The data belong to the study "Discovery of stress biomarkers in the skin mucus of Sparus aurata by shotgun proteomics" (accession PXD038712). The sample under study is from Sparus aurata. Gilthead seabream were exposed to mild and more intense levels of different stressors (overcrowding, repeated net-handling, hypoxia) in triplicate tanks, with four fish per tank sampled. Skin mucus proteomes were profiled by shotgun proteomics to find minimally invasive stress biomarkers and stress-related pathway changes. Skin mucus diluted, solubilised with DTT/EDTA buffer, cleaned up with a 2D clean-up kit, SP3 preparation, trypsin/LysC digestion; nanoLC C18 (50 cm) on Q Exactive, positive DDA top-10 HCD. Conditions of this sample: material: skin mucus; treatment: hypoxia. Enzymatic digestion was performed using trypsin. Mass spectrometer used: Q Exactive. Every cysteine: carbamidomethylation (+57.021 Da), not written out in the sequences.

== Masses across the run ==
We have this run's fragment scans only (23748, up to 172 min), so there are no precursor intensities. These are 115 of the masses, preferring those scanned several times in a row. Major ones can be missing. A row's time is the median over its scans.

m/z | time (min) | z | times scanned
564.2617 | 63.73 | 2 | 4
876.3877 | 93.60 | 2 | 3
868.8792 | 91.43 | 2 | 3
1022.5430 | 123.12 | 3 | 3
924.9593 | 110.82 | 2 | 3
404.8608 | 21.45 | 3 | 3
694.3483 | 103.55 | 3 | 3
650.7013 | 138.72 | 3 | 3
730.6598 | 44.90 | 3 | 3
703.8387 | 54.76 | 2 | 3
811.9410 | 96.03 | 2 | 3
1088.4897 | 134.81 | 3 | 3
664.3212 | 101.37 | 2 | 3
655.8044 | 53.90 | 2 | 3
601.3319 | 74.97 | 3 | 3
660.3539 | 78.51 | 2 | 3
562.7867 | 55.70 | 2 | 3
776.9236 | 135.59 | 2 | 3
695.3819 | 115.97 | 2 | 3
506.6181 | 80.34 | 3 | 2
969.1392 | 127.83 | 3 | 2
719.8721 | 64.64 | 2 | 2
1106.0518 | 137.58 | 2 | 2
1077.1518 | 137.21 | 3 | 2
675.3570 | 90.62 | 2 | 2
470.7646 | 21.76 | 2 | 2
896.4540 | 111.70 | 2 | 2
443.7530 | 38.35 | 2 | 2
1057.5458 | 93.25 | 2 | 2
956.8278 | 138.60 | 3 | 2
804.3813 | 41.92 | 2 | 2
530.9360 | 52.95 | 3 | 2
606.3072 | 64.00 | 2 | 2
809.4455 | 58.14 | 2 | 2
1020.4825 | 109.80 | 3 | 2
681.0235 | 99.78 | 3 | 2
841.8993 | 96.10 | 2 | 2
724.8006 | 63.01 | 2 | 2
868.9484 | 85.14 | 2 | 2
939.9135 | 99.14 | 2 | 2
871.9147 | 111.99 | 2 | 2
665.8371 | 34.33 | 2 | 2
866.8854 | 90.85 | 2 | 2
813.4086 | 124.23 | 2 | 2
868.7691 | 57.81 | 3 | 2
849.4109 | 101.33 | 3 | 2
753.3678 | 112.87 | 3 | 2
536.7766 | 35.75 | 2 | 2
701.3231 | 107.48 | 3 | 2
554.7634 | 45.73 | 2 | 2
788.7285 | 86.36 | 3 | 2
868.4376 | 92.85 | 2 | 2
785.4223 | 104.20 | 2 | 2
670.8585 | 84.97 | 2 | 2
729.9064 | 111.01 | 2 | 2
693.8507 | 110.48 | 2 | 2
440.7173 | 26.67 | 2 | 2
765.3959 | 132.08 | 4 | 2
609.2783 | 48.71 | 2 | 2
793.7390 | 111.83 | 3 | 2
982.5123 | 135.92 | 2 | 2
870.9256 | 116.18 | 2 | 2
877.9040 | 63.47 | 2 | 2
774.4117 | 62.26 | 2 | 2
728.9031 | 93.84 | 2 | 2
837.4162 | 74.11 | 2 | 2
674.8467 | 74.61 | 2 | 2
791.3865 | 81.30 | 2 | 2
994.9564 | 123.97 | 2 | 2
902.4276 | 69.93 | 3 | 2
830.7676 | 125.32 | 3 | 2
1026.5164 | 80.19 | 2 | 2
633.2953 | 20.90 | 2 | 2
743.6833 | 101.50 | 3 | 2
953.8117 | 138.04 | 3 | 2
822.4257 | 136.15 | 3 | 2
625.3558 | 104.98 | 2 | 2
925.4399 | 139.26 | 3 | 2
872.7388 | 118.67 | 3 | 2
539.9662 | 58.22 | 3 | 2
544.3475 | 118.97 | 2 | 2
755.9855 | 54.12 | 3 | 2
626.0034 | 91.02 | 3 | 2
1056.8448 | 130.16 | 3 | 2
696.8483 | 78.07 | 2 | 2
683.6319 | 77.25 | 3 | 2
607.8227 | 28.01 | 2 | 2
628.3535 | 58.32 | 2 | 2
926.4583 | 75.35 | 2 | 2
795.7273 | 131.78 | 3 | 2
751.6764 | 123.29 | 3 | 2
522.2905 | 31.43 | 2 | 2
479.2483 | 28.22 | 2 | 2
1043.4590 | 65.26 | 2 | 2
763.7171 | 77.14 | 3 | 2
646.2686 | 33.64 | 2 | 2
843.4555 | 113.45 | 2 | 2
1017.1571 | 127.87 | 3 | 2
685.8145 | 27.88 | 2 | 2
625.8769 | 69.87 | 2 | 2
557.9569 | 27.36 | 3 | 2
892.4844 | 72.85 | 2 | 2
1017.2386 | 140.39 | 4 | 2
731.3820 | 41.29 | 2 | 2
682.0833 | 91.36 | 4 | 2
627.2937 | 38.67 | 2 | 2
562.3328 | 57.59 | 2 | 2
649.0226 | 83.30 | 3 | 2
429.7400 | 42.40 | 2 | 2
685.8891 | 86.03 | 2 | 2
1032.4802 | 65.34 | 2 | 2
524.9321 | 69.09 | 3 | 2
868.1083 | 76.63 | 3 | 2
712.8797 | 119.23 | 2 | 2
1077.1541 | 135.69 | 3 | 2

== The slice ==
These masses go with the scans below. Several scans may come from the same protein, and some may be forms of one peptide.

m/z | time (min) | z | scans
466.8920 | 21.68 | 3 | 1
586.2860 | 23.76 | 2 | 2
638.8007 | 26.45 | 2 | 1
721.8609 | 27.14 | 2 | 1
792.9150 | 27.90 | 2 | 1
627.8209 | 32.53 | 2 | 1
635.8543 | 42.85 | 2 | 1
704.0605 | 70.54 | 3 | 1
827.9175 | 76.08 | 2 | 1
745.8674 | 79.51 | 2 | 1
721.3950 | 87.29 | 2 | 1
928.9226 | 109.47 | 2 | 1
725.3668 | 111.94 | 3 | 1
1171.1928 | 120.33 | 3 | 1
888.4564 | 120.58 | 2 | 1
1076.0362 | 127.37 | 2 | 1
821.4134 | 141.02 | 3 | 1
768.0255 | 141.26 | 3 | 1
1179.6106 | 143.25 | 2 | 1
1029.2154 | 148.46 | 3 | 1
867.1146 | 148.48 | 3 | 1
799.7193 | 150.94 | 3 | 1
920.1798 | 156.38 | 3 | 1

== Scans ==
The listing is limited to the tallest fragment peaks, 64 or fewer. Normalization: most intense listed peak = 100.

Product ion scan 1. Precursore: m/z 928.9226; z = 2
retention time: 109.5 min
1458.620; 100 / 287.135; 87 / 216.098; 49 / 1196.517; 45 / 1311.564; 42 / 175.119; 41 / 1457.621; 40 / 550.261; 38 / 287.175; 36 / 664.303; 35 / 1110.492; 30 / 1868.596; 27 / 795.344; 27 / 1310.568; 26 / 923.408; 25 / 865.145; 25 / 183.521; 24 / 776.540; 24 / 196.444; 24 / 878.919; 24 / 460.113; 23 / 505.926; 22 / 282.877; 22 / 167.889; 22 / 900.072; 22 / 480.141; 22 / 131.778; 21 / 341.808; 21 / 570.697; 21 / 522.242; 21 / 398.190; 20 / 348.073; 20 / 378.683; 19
Peptide: TGGAIFNSWQMNPYDR, probability 99%
Interpreted peaks: [(175.119, "y1"), (216.098, "b3"), (287.135, "b4"), (550.261, "y4"), (664.303, "y5"), (795.344, "y6"), (923.408, "y7"), (1196.517, "y9"), (1310.568, "y10"), (1457.621, "y11")]

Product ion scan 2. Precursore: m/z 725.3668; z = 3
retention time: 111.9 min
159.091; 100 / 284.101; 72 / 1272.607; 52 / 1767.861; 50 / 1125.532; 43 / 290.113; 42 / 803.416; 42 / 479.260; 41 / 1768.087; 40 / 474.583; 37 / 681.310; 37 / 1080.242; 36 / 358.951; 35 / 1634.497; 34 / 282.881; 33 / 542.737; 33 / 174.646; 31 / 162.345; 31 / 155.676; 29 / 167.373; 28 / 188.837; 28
Peptide: RPPSAFFVFCSEYRPSVK, probability 60%
Interpreted peaks: [(803.416, "b7"), (1125.532, "y9"), (1272.607, "y10")]

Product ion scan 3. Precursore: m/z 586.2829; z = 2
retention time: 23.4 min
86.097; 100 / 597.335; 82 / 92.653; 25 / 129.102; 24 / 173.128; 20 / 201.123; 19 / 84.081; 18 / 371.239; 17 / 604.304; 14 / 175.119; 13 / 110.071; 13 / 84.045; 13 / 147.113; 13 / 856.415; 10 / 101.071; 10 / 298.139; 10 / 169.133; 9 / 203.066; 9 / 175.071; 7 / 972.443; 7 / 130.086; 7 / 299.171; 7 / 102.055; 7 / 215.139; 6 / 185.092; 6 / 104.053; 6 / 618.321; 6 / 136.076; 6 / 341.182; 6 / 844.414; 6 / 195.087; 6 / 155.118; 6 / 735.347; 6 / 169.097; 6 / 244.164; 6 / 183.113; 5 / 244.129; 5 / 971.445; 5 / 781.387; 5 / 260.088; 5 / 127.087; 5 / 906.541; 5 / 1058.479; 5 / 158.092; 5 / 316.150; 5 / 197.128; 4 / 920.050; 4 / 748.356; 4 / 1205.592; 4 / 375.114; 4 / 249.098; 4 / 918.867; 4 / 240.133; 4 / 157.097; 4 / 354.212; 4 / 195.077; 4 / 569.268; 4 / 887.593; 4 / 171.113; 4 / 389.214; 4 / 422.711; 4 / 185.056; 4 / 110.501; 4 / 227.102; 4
Peptide: LSDSGDPEPVR, probability 99%
Interpreted peaks: [(84.045, "immonium E-H2O"), (86.097, "immonium L/I"), (102.055, "immonium E"), (158.092, "y1-NH3"), (169.133, "int. PV-CO"), (173.128, "a2"), (175.071, "int. SD-CO"), (175.119, "y1"), (183.113, "b2-H2O"), (185.056, "int. SD-H2O"), (197.128, "int. PV"), (201.123, "b2"), (203.066, "int. SD"), (227.102, "int. PE"), (260.088, "int. DSG"), (298.139, "b3-H2O"), (299.171, "y5^2"), (316.150, "b3"), (354.212, "y3-NH3"), (371.239, "y3"), (375.114, "int. DSGD"), (597.335, "y5"), (856.415, "y8"), (971.445, "y9"), (1058.479, "y10")]

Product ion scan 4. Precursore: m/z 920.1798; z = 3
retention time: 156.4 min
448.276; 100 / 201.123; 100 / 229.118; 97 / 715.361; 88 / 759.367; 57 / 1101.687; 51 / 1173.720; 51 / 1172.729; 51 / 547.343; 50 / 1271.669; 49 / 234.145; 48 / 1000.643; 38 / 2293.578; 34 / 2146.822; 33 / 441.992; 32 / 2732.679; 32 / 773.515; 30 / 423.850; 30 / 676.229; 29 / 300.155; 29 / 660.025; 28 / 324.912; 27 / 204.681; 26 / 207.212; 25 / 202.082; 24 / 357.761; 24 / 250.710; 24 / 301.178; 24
Peptide: DIATSNLPAFQLSDIATNLLIVTLSK, probability 90%
Interpreted peaks: [(201.123, "a2"), (202.082, "int. SN"), (229.118, "b2"), (234.145, "y2"), (300.155, "b3"), (448.276, "y4"), (547.343, "y5"), (715.361, "b7"), (773.515, "y7"), (1000.643, "y9"), (1101.687, "y10"), (1172.729, "y11"), (1271.669, "b12")]

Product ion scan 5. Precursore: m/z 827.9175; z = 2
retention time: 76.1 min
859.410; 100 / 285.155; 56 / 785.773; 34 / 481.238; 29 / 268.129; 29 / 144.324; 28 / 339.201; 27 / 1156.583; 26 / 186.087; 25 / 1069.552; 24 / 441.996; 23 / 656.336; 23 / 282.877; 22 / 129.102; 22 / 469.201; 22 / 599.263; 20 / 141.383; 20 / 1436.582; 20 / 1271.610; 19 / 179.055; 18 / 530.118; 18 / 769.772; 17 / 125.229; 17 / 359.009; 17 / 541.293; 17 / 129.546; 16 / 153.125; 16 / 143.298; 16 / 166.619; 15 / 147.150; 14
Peptide: QGVVDSPLPGIDTDNK, probability 90%
Interpreted peaks: [(129.102, "y1-H2O"), (186.087, "b2"), (268.129, "b3-NH3"), (285.155, "b3"), (481.238, "b5-H2O"), (599.263, "int. PGIDTD"), (859.410, "y8"), (1069.552, "y10"), (1156.583, "y11"), (1271.610, "y12")]

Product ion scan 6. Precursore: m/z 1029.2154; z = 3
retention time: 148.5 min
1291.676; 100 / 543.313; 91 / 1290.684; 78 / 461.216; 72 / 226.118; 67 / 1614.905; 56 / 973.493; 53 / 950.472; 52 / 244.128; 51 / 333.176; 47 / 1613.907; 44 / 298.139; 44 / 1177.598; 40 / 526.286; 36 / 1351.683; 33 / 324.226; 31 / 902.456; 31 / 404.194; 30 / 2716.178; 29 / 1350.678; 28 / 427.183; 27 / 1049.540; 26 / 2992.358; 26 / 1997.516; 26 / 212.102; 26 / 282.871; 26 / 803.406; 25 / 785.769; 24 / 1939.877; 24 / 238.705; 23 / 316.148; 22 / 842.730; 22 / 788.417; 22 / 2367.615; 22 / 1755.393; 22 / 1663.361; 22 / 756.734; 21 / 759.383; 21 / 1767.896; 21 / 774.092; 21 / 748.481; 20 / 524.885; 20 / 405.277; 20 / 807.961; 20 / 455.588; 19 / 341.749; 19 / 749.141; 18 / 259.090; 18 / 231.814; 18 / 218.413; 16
Peptide: GSVVPLVTDPVSIATAEVYTLANSGTPLGEK, probability 60%
Interpreted peaks: [(226.118, "b3-H2O"), (244.128, "b3"), (316.148, "y3-NH3"), (333.176, "y3"), (526.286, "y5-NH3"), (543.313, "y5"), (788.417, "y8"), (902.456, "y9"), (973.493, "y10"), (1350.678, "y13"), (1351.683, "y13 13C")]

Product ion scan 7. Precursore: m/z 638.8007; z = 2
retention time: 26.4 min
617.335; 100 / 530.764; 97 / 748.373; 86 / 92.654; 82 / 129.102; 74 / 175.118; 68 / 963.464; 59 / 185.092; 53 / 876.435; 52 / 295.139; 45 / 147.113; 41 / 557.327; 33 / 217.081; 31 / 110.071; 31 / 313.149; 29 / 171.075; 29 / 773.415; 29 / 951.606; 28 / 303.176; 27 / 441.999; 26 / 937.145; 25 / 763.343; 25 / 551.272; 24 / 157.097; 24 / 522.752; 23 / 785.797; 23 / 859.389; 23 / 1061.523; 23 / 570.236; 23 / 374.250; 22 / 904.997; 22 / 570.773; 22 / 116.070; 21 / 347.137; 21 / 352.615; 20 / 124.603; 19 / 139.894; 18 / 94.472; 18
Peptide: TDPSQMTNVQR, probability 99%
Interpreted peaks: [(175.118, "y1"), (217.081, "b2"), (295.139, "int. PSQ-H2O"), (303.176, "y2"), (313.149, "int. PSQ"), (347.137, "int. SQM"), (530.764, "y9^2"), (617.335, "y5"), (748.373, "y6"), (876.435, "y7"), (963.464, "y8")]

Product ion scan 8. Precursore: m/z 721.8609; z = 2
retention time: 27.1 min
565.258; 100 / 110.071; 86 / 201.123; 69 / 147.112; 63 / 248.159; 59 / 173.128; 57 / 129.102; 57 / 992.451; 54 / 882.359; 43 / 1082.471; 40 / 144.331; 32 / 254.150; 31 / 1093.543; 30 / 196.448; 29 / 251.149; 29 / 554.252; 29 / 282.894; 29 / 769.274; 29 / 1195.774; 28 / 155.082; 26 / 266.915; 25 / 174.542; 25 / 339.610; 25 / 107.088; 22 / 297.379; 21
Peptide: SIIHGDQSEDITK, probability 99%
Interpreted peaks: [(110.071, "immonium H"), (129.102, "y1-H2O"), (147.112, "y1"), (173.128, "a2"), (201.123, "b2"), (248.159, "y2"), (251.149, "int. IH"), (565.258, "y10^2"), (992.451, "y9"), (1082.471, "b10")]

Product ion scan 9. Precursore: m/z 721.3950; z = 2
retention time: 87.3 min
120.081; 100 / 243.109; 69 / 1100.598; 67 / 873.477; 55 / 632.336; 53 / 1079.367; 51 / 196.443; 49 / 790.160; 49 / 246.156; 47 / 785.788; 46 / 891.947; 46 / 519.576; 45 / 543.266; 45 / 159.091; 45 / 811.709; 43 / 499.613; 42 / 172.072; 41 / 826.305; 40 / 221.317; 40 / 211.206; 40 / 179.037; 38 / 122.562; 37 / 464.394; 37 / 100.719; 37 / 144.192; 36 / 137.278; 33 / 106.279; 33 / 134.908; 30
Peptide: NGAVNLLQTGLDAR, probability 90%
Interpreted peaks: [(172.072, "b2"), (243.109, "b3"), (246.156, "y2"), (632.336, "y6"), (873.477, "y8"), (1100.598, "y10")]

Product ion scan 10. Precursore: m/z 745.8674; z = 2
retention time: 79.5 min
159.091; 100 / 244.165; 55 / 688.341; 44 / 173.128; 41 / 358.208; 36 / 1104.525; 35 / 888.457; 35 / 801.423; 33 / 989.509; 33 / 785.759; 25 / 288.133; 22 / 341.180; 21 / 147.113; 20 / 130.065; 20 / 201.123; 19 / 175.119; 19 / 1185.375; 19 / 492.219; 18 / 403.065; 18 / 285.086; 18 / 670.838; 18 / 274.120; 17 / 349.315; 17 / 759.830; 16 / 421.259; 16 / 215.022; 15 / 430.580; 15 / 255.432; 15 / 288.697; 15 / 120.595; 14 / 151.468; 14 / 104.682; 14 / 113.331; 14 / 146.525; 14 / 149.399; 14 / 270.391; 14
Peptide: VTWDTSLCAVNPK, probability 99%
Interpreted peaks: [(147.113, "y1"), (159.091, "immonium W"), (173.128, "a2"), (201.123, "b2"), (244.165, "y2"), (274.120, "int. LC"), (288.133, "int. TW"), (341.180, "y3-NH3"), (358.208, "y3"), (688.341, "y6"), (801.423, "y7"), (888.457, "y8"), (989.509, "y9"), (1104.525, "y10")]

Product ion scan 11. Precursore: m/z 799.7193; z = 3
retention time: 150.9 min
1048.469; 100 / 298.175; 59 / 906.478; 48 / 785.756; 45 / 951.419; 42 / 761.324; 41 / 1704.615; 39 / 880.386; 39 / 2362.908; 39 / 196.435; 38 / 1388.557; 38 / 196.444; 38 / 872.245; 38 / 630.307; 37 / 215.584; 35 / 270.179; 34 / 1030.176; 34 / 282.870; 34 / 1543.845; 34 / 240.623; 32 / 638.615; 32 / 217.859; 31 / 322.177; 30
Peptide: (+42.01)-AALMTLSQLSSGFPAYESYYR, probability 60%
Interpreted peaks: [(270.179, "a3"), (298.175, "b3"), (880.386, "y6"), (951.419, "y7"), (1048.469, "y8")]

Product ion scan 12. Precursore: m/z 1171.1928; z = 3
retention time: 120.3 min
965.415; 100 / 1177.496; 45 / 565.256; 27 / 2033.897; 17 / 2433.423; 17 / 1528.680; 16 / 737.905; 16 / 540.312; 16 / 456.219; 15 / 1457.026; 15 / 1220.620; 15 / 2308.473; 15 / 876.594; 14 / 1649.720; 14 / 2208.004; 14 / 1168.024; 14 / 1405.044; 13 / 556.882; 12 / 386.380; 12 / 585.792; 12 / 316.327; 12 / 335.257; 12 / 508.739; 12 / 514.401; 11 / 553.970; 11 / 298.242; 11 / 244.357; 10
Peptide: NVGNASFNEIMEADLSAQDVTKPDPTSDMQMR, probability 60%
Interpreted peaks: [(456.219, "b5"), (565.256, "y4"), (965.415, "y8"), (1177.496, "y10"), (1528.680, "y27^2"), (1649.720, "y30^2")]

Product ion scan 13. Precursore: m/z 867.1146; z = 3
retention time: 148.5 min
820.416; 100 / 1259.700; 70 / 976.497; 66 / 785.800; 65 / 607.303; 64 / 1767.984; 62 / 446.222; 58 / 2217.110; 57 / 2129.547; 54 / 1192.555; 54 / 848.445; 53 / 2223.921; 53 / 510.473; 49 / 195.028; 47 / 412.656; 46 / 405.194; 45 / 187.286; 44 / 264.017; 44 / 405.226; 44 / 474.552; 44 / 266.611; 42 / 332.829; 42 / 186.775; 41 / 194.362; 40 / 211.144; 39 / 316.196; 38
Peptide: TTLDYPSTVQYAGLIQQLVMMAR, probability 60%
Interpreted peaks: [(607.303, "y5"), (848.445, "y7"), (976.497, "y8"), (1259.700, "y11")]

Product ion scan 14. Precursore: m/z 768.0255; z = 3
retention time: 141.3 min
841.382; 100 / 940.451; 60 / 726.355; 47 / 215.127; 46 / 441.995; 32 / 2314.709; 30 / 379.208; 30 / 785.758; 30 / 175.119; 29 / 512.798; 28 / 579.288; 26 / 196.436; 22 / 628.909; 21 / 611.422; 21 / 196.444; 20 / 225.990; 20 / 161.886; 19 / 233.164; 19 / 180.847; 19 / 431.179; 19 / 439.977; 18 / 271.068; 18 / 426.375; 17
Peptide: IFSDLDSNQDNLVDFAEFGR, probability 90%
Interpreted peaks: [(175.119, "y1"), (233.164, "a2"), (379.208, "y3"), (431.179, "int. SDLD"), (579.288, "y5"), (726.355, "y6"), (841.382, "y7"), (940.451, "y8")]

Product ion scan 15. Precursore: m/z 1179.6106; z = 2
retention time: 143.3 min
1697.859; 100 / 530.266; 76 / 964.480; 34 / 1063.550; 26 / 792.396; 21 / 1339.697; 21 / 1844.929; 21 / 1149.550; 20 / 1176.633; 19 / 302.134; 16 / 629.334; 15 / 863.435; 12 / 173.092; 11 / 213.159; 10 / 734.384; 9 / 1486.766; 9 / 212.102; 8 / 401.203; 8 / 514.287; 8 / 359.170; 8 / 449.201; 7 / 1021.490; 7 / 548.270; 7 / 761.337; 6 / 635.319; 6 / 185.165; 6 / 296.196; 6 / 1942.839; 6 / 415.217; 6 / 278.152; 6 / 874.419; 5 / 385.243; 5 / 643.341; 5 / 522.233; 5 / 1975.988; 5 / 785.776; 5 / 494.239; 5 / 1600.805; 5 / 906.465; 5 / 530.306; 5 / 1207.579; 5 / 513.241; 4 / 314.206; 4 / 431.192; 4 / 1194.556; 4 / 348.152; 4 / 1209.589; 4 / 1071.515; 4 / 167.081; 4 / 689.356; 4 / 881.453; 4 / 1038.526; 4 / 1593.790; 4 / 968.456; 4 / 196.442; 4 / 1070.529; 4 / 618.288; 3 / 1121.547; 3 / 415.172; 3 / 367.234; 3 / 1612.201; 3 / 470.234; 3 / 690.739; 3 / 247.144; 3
Peptide: VITAEFPNFYLVTAYVPNSGR, probability 99%
Interpreted peaks: [(173.092, "int. TA"), (185.165, "a2"), (212.102, "int. PN"), (213.159, "b2"), (296.196, "b3-H2O"), (302.134, "int. TAE"), (314.206, "b3"), (348.152, "int. AEF"), (359.170, "int. FPN"), (367.234, "b4-H2O"), (385.243, "b4"), (415.217, "int. ITAE"), (449.201, "int. TAEF"), (513.241, "y5-NH3"), (514.287, "b5"), (522.233, "int. PNFY"), (530.266, "y5"), (629.334, "y6"), (635.319, "int. PNFYL"), (643.341, "b6-H2O"), (734.384, "int. PNFYLV"), (792.396, "y7"), (863.435, "y8"), (964.480, "y9"), (1063.550, "y10"), (1176.633, "y11"), (1339.697, "y12"), (1486.766, "y13"), (1600.805, "y14"), (1697.859, "y15"), (1844.929, "y16")]
Probably mixed in: FRCPEALFQPSFLGMESCGIHETTFNSIMK [z=3] - y2 278.152, b6 761.337, b7 874.419, b8 1021.490, b9 1149.550, y10 1207.579, b13 1593.790

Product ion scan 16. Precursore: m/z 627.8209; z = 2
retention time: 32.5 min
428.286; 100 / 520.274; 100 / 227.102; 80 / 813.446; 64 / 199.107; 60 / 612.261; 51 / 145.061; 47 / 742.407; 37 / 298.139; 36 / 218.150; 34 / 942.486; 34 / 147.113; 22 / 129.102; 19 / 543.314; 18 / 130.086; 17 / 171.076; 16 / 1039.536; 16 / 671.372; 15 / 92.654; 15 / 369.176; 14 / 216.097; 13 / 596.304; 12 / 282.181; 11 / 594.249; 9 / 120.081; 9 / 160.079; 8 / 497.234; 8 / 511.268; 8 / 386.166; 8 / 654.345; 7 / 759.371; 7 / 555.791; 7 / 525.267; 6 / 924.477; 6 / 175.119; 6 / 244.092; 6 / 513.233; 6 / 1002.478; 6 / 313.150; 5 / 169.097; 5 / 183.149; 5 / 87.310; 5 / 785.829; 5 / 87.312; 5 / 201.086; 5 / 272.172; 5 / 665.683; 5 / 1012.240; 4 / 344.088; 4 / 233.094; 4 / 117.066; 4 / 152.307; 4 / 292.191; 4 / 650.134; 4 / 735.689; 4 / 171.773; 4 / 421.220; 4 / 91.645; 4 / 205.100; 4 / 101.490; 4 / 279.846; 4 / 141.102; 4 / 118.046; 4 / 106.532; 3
Peptide: SGAPEAAQDPLAK, probability 99%
Interpreted peaks: [(117.066, "a2"), (129.102, "y1-H2O"), (130.086, "y1-NH3"), (141.102, "int. AP-CO"), (145.061, "b2"), (147.113, "y1"), (169.097, "int. AP"), (199.107, "int. PE-CO"), (201.086, "int. EA"), (216.097, "b3"), (218.150, "y2"), (227.102, "int. PE"), (244.092, "int. QD"), (282.181, "int. PLA"), (298.139, "int. APE"), (313.150, "b4"), (369.176, "int. APEA"), (386.166, "int. AAQD"), (428.286, "y4"), (497.234, "int. PEAAQ"), (511.268, "y10-H2O^2"), (513.233, "b6"), (520.274, "y10^2"), (543.314, "y5"), (555.791, "y11^2"), (612.261, "int. PEAAQD"), (654.345, "y6-NH3"), (671.372, "y6"), (742.407, "y7"), (813.446, "y8"), (924.477, "y9-H2O"), (942.486, "y9"), (1039.536, "y10")]

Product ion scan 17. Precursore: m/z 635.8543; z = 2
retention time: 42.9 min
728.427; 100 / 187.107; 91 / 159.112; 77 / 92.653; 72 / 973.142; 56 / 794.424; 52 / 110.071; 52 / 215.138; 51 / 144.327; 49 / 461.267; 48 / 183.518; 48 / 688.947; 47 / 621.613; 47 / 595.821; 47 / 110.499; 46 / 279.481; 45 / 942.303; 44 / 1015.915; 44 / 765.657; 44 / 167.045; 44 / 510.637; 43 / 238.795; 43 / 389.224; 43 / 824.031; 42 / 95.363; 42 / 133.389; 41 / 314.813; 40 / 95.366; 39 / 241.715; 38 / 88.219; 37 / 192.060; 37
Peptide: SVLENPAVVQSK, probability 90%
Interpreted peaks: [(159.112, "a2"), (187.107, "b2"), (461.267, "y4"), (728.427, "y7")]

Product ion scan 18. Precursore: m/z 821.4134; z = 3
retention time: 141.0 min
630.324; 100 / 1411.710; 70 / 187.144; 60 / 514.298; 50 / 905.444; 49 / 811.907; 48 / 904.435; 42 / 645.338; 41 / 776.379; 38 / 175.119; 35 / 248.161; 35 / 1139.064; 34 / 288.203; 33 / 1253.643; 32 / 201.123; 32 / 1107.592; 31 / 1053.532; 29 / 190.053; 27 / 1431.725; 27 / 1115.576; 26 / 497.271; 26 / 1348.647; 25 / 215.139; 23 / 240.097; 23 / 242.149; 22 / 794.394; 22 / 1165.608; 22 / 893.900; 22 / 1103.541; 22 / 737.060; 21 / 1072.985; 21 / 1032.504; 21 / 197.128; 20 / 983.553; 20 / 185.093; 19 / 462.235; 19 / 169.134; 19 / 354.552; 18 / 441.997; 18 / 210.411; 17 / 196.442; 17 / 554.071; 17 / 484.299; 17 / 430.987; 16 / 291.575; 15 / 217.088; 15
Peptide: VSNTLESRLDLMAQQMMPEIR, probability 90%
Interpreted peaks: [(175.119, "y1"), (288.203, "y2"), (497.271, "b5-H2O"), (514.298, "y4"), (645.338, "y5"), (776.379, "y6"), (904.435, "y7"), (1032.504, "y8"), (1103.541, "y9"), (1115.576, "b10")]

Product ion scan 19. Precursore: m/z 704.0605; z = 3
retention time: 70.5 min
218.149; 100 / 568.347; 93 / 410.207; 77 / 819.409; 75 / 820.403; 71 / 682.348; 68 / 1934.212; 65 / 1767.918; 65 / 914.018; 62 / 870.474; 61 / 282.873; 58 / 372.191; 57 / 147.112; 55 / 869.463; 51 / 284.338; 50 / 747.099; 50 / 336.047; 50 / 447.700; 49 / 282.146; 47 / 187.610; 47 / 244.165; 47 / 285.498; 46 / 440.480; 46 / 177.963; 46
Peptide: no confident match

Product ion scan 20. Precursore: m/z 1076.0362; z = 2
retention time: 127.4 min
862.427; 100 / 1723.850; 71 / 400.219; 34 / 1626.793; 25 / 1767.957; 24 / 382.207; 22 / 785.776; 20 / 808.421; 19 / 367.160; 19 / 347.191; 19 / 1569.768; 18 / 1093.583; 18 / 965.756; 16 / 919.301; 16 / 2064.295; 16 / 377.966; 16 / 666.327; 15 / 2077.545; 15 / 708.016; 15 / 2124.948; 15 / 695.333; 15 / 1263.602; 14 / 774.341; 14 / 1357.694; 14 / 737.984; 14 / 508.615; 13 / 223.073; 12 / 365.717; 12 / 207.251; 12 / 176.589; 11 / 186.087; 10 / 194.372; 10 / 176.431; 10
Peptide: GAGIEPGPDTYTALLNAYAEK, probability 90%
Interpreted peaks: [(186.087, "b3"), (347.191, "y3"), (367.160, "int. PGPD"), (695.333, "y6"), (808.421, "y7"), (862.427, "y16^2"), (1093.583, "y10"), (1357.694, "y12"), (1569.768, "y14"), (1626.793, "y15"), (1723.850, "y16")]

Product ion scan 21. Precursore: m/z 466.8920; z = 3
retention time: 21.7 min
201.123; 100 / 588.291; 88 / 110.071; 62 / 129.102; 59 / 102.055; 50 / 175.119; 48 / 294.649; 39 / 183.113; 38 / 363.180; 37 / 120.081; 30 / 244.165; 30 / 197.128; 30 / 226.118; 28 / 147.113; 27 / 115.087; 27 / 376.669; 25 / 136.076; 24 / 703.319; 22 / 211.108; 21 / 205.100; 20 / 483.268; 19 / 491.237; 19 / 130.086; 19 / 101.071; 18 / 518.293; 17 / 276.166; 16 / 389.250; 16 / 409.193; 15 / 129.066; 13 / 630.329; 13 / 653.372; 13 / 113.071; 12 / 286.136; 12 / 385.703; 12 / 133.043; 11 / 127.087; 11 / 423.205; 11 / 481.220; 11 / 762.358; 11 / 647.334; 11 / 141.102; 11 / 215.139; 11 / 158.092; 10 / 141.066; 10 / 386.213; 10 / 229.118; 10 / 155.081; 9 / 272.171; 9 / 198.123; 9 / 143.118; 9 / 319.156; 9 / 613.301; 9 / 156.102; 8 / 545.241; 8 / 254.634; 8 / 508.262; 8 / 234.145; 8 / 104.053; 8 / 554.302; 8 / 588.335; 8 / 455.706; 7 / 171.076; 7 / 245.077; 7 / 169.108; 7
Peptide: HRDVEDEELTR, probability 99%
Interpreted peaks: [(102.055, "immonium E"), (110.071, "immonium H"), (158.092, "y1-NH3"), (175.119, "y1"), (205.100, "b3^2"), (254.634, "b4^2"), (276.166, "y2"), (319.156, "b5^2"), (376.669, "b6^2"), (389.250, "y3"), (409.193, "b3"), (491.237, "b4-NH3"), (508.262, "b4"), (518.293, "y4"), (647.334, "y5"), (762.358, "y6")]

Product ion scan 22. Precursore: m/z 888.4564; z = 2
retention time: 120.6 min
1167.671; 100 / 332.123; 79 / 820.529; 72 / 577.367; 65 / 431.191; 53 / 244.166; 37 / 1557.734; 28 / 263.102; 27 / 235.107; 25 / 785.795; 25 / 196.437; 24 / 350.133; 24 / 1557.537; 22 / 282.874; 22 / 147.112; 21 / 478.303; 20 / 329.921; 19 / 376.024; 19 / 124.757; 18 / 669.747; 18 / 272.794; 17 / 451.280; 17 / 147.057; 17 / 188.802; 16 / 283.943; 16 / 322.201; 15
Peptide: DFSVCPSYPPLVAVPK, probability 90%
Interpreted peaks: [(147.112, "y1"), (235.107, "a2"), (244.166, "y2"), (263.102, "b2"), (332.123, "b3-H2O"), (350.133, "b3"), (431.191, "b4-H2O"), (478.303, "int. PPLVA"), (577.367, "int. PPLVAV"), (820.529, "y8"), (1167.671, "y11")]

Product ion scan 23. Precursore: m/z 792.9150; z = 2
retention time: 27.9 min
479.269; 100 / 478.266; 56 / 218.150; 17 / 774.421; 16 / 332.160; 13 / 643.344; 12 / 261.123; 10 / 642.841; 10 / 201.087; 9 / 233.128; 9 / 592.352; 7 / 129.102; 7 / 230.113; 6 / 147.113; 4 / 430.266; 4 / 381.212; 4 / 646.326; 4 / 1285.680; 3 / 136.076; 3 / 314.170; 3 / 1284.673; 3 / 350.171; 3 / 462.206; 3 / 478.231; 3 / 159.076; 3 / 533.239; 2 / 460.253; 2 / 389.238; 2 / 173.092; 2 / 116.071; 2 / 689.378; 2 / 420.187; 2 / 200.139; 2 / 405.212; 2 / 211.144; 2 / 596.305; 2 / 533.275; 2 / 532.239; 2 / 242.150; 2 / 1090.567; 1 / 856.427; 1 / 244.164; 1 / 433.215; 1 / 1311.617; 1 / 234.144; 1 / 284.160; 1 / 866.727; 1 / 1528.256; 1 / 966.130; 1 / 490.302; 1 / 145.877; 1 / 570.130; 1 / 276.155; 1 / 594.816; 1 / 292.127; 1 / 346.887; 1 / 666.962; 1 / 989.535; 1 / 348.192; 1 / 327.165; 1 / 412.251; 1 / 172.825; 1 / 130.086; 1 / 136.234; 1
Peptide: TGAAPPSGSAVSTAPVSK, probability 90%
Interpreted peaks: [(129.102, "y1-H2O"), (130.086, "y1-NH3"), (147.113, "y1"), (159.076, "b2"), (230.113, "b3"), (234.144, "y2"), (412.251, "y4-H2O"), (430.266, "y4"), (642.841, "y14^2"), (643.344, "y14^2 13C"), (689.378, "y7"), (1090.567, "y12"), (1284.673, "y14"), (1285.680, "y14 13C")]

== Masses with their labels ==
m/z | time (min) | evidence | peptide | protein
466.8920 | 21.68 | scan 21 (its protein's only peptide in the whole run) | HRDVEDEELTR | RBM45 (rests on one peptide)
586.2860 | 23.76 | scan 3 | LSDSGDPEPVR | UBAP1
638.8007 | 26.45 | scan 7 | TDPSQMTNVQR | JUP
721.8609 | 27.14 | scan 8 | SIIHGDQSEDITK | crybg1a
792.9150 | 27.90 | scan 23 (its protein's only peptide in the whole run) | TGAAPPSGSAVSTAPVSK | srpk1b (rests on one peptide)
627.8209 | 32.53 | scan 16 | SGAPEAAQDPLAK | NMT1
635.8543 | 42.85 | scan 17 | SVLENPAVVQSK | Complement component 6, duplicate 2 (A0A671WTN8)
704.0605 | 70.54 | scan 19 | not assigned | -
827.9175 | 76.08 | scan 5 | QGVVDSPLPGIDTDNK | crybg1a
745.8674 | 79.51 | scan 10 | VTWDTSLCAVNPK | CORO1B
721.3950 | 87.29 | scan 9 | NGAVNLLQTGLDAR | crybg1a
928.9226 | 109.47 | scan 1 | TGGAIFNSWQMNPYDR | DDX1
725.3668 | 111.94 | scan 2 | RPPSAFFVFCSEYRPSVK (uncertain) | hmgb2b, if the peptide is right
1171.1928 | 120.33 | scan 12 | NVGNASFNEIMEADLSAQDVTKPDPTSDMQMR (uncertain) | asap2b, if the peptide is right
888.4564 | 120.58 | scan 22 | DFSVCPSYPPLVAVPK | MTMR9
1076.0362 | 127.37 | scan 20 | GAGIEPGPDTYTALLNAYAEK | LRPPRC
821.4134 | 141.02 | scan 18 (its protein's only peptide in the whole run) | VSNTLESRLDLMAQQMMPEIR | atp6v1e1b (rests on one peptide)
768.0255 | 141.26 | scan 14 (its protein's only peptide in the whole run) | IFSDLDSNQDNLVDFAEFGR | Protein S100 (A0A671USG8) (rests on one peptide)
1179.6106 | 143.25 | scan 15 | VITAEFPNFYLVTAYVPNSGR | APEX1
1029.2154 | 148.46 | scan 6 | GSVVPLVTDPVSIATAEVYTLANSGTPLGEK (uncertain) | FLAD1, if the peptide is right
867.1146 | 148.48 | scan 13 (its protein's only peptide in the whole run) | TTLDYPSTVQYAGLIQQLVMMAR (uncertain) | DYNLRB1, if the peptide is right (rests on one peptide)
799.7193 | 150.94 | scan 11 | (+42.01)-AALMTLSQLSSGFPAYESYYR (uncertain) | Epidermal growth factor receptor substrate 15-like 1 (A0A671YVW7), if the peptide is right
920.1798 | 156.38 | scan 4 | DIATSNLPAFQLSDIATNLLIVTLSK | LRPPRC

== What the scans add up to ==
- Scans 4 and 20: 2 peptides of Leucine rich pentatricopeptide repeat containing (LRPPRC, A0A671YBL8). These scans cover residues 281-301 and 1135-1160 of its 1439 residues.
- Scans 5, 8 and 9: 3 peptides of Crystallin beta-gamma domain containing 1a (crybg1a, A0A671W128). These scans cover residues 1514-1526, 1853-1868 and 2467-2480 of its 2667 residues.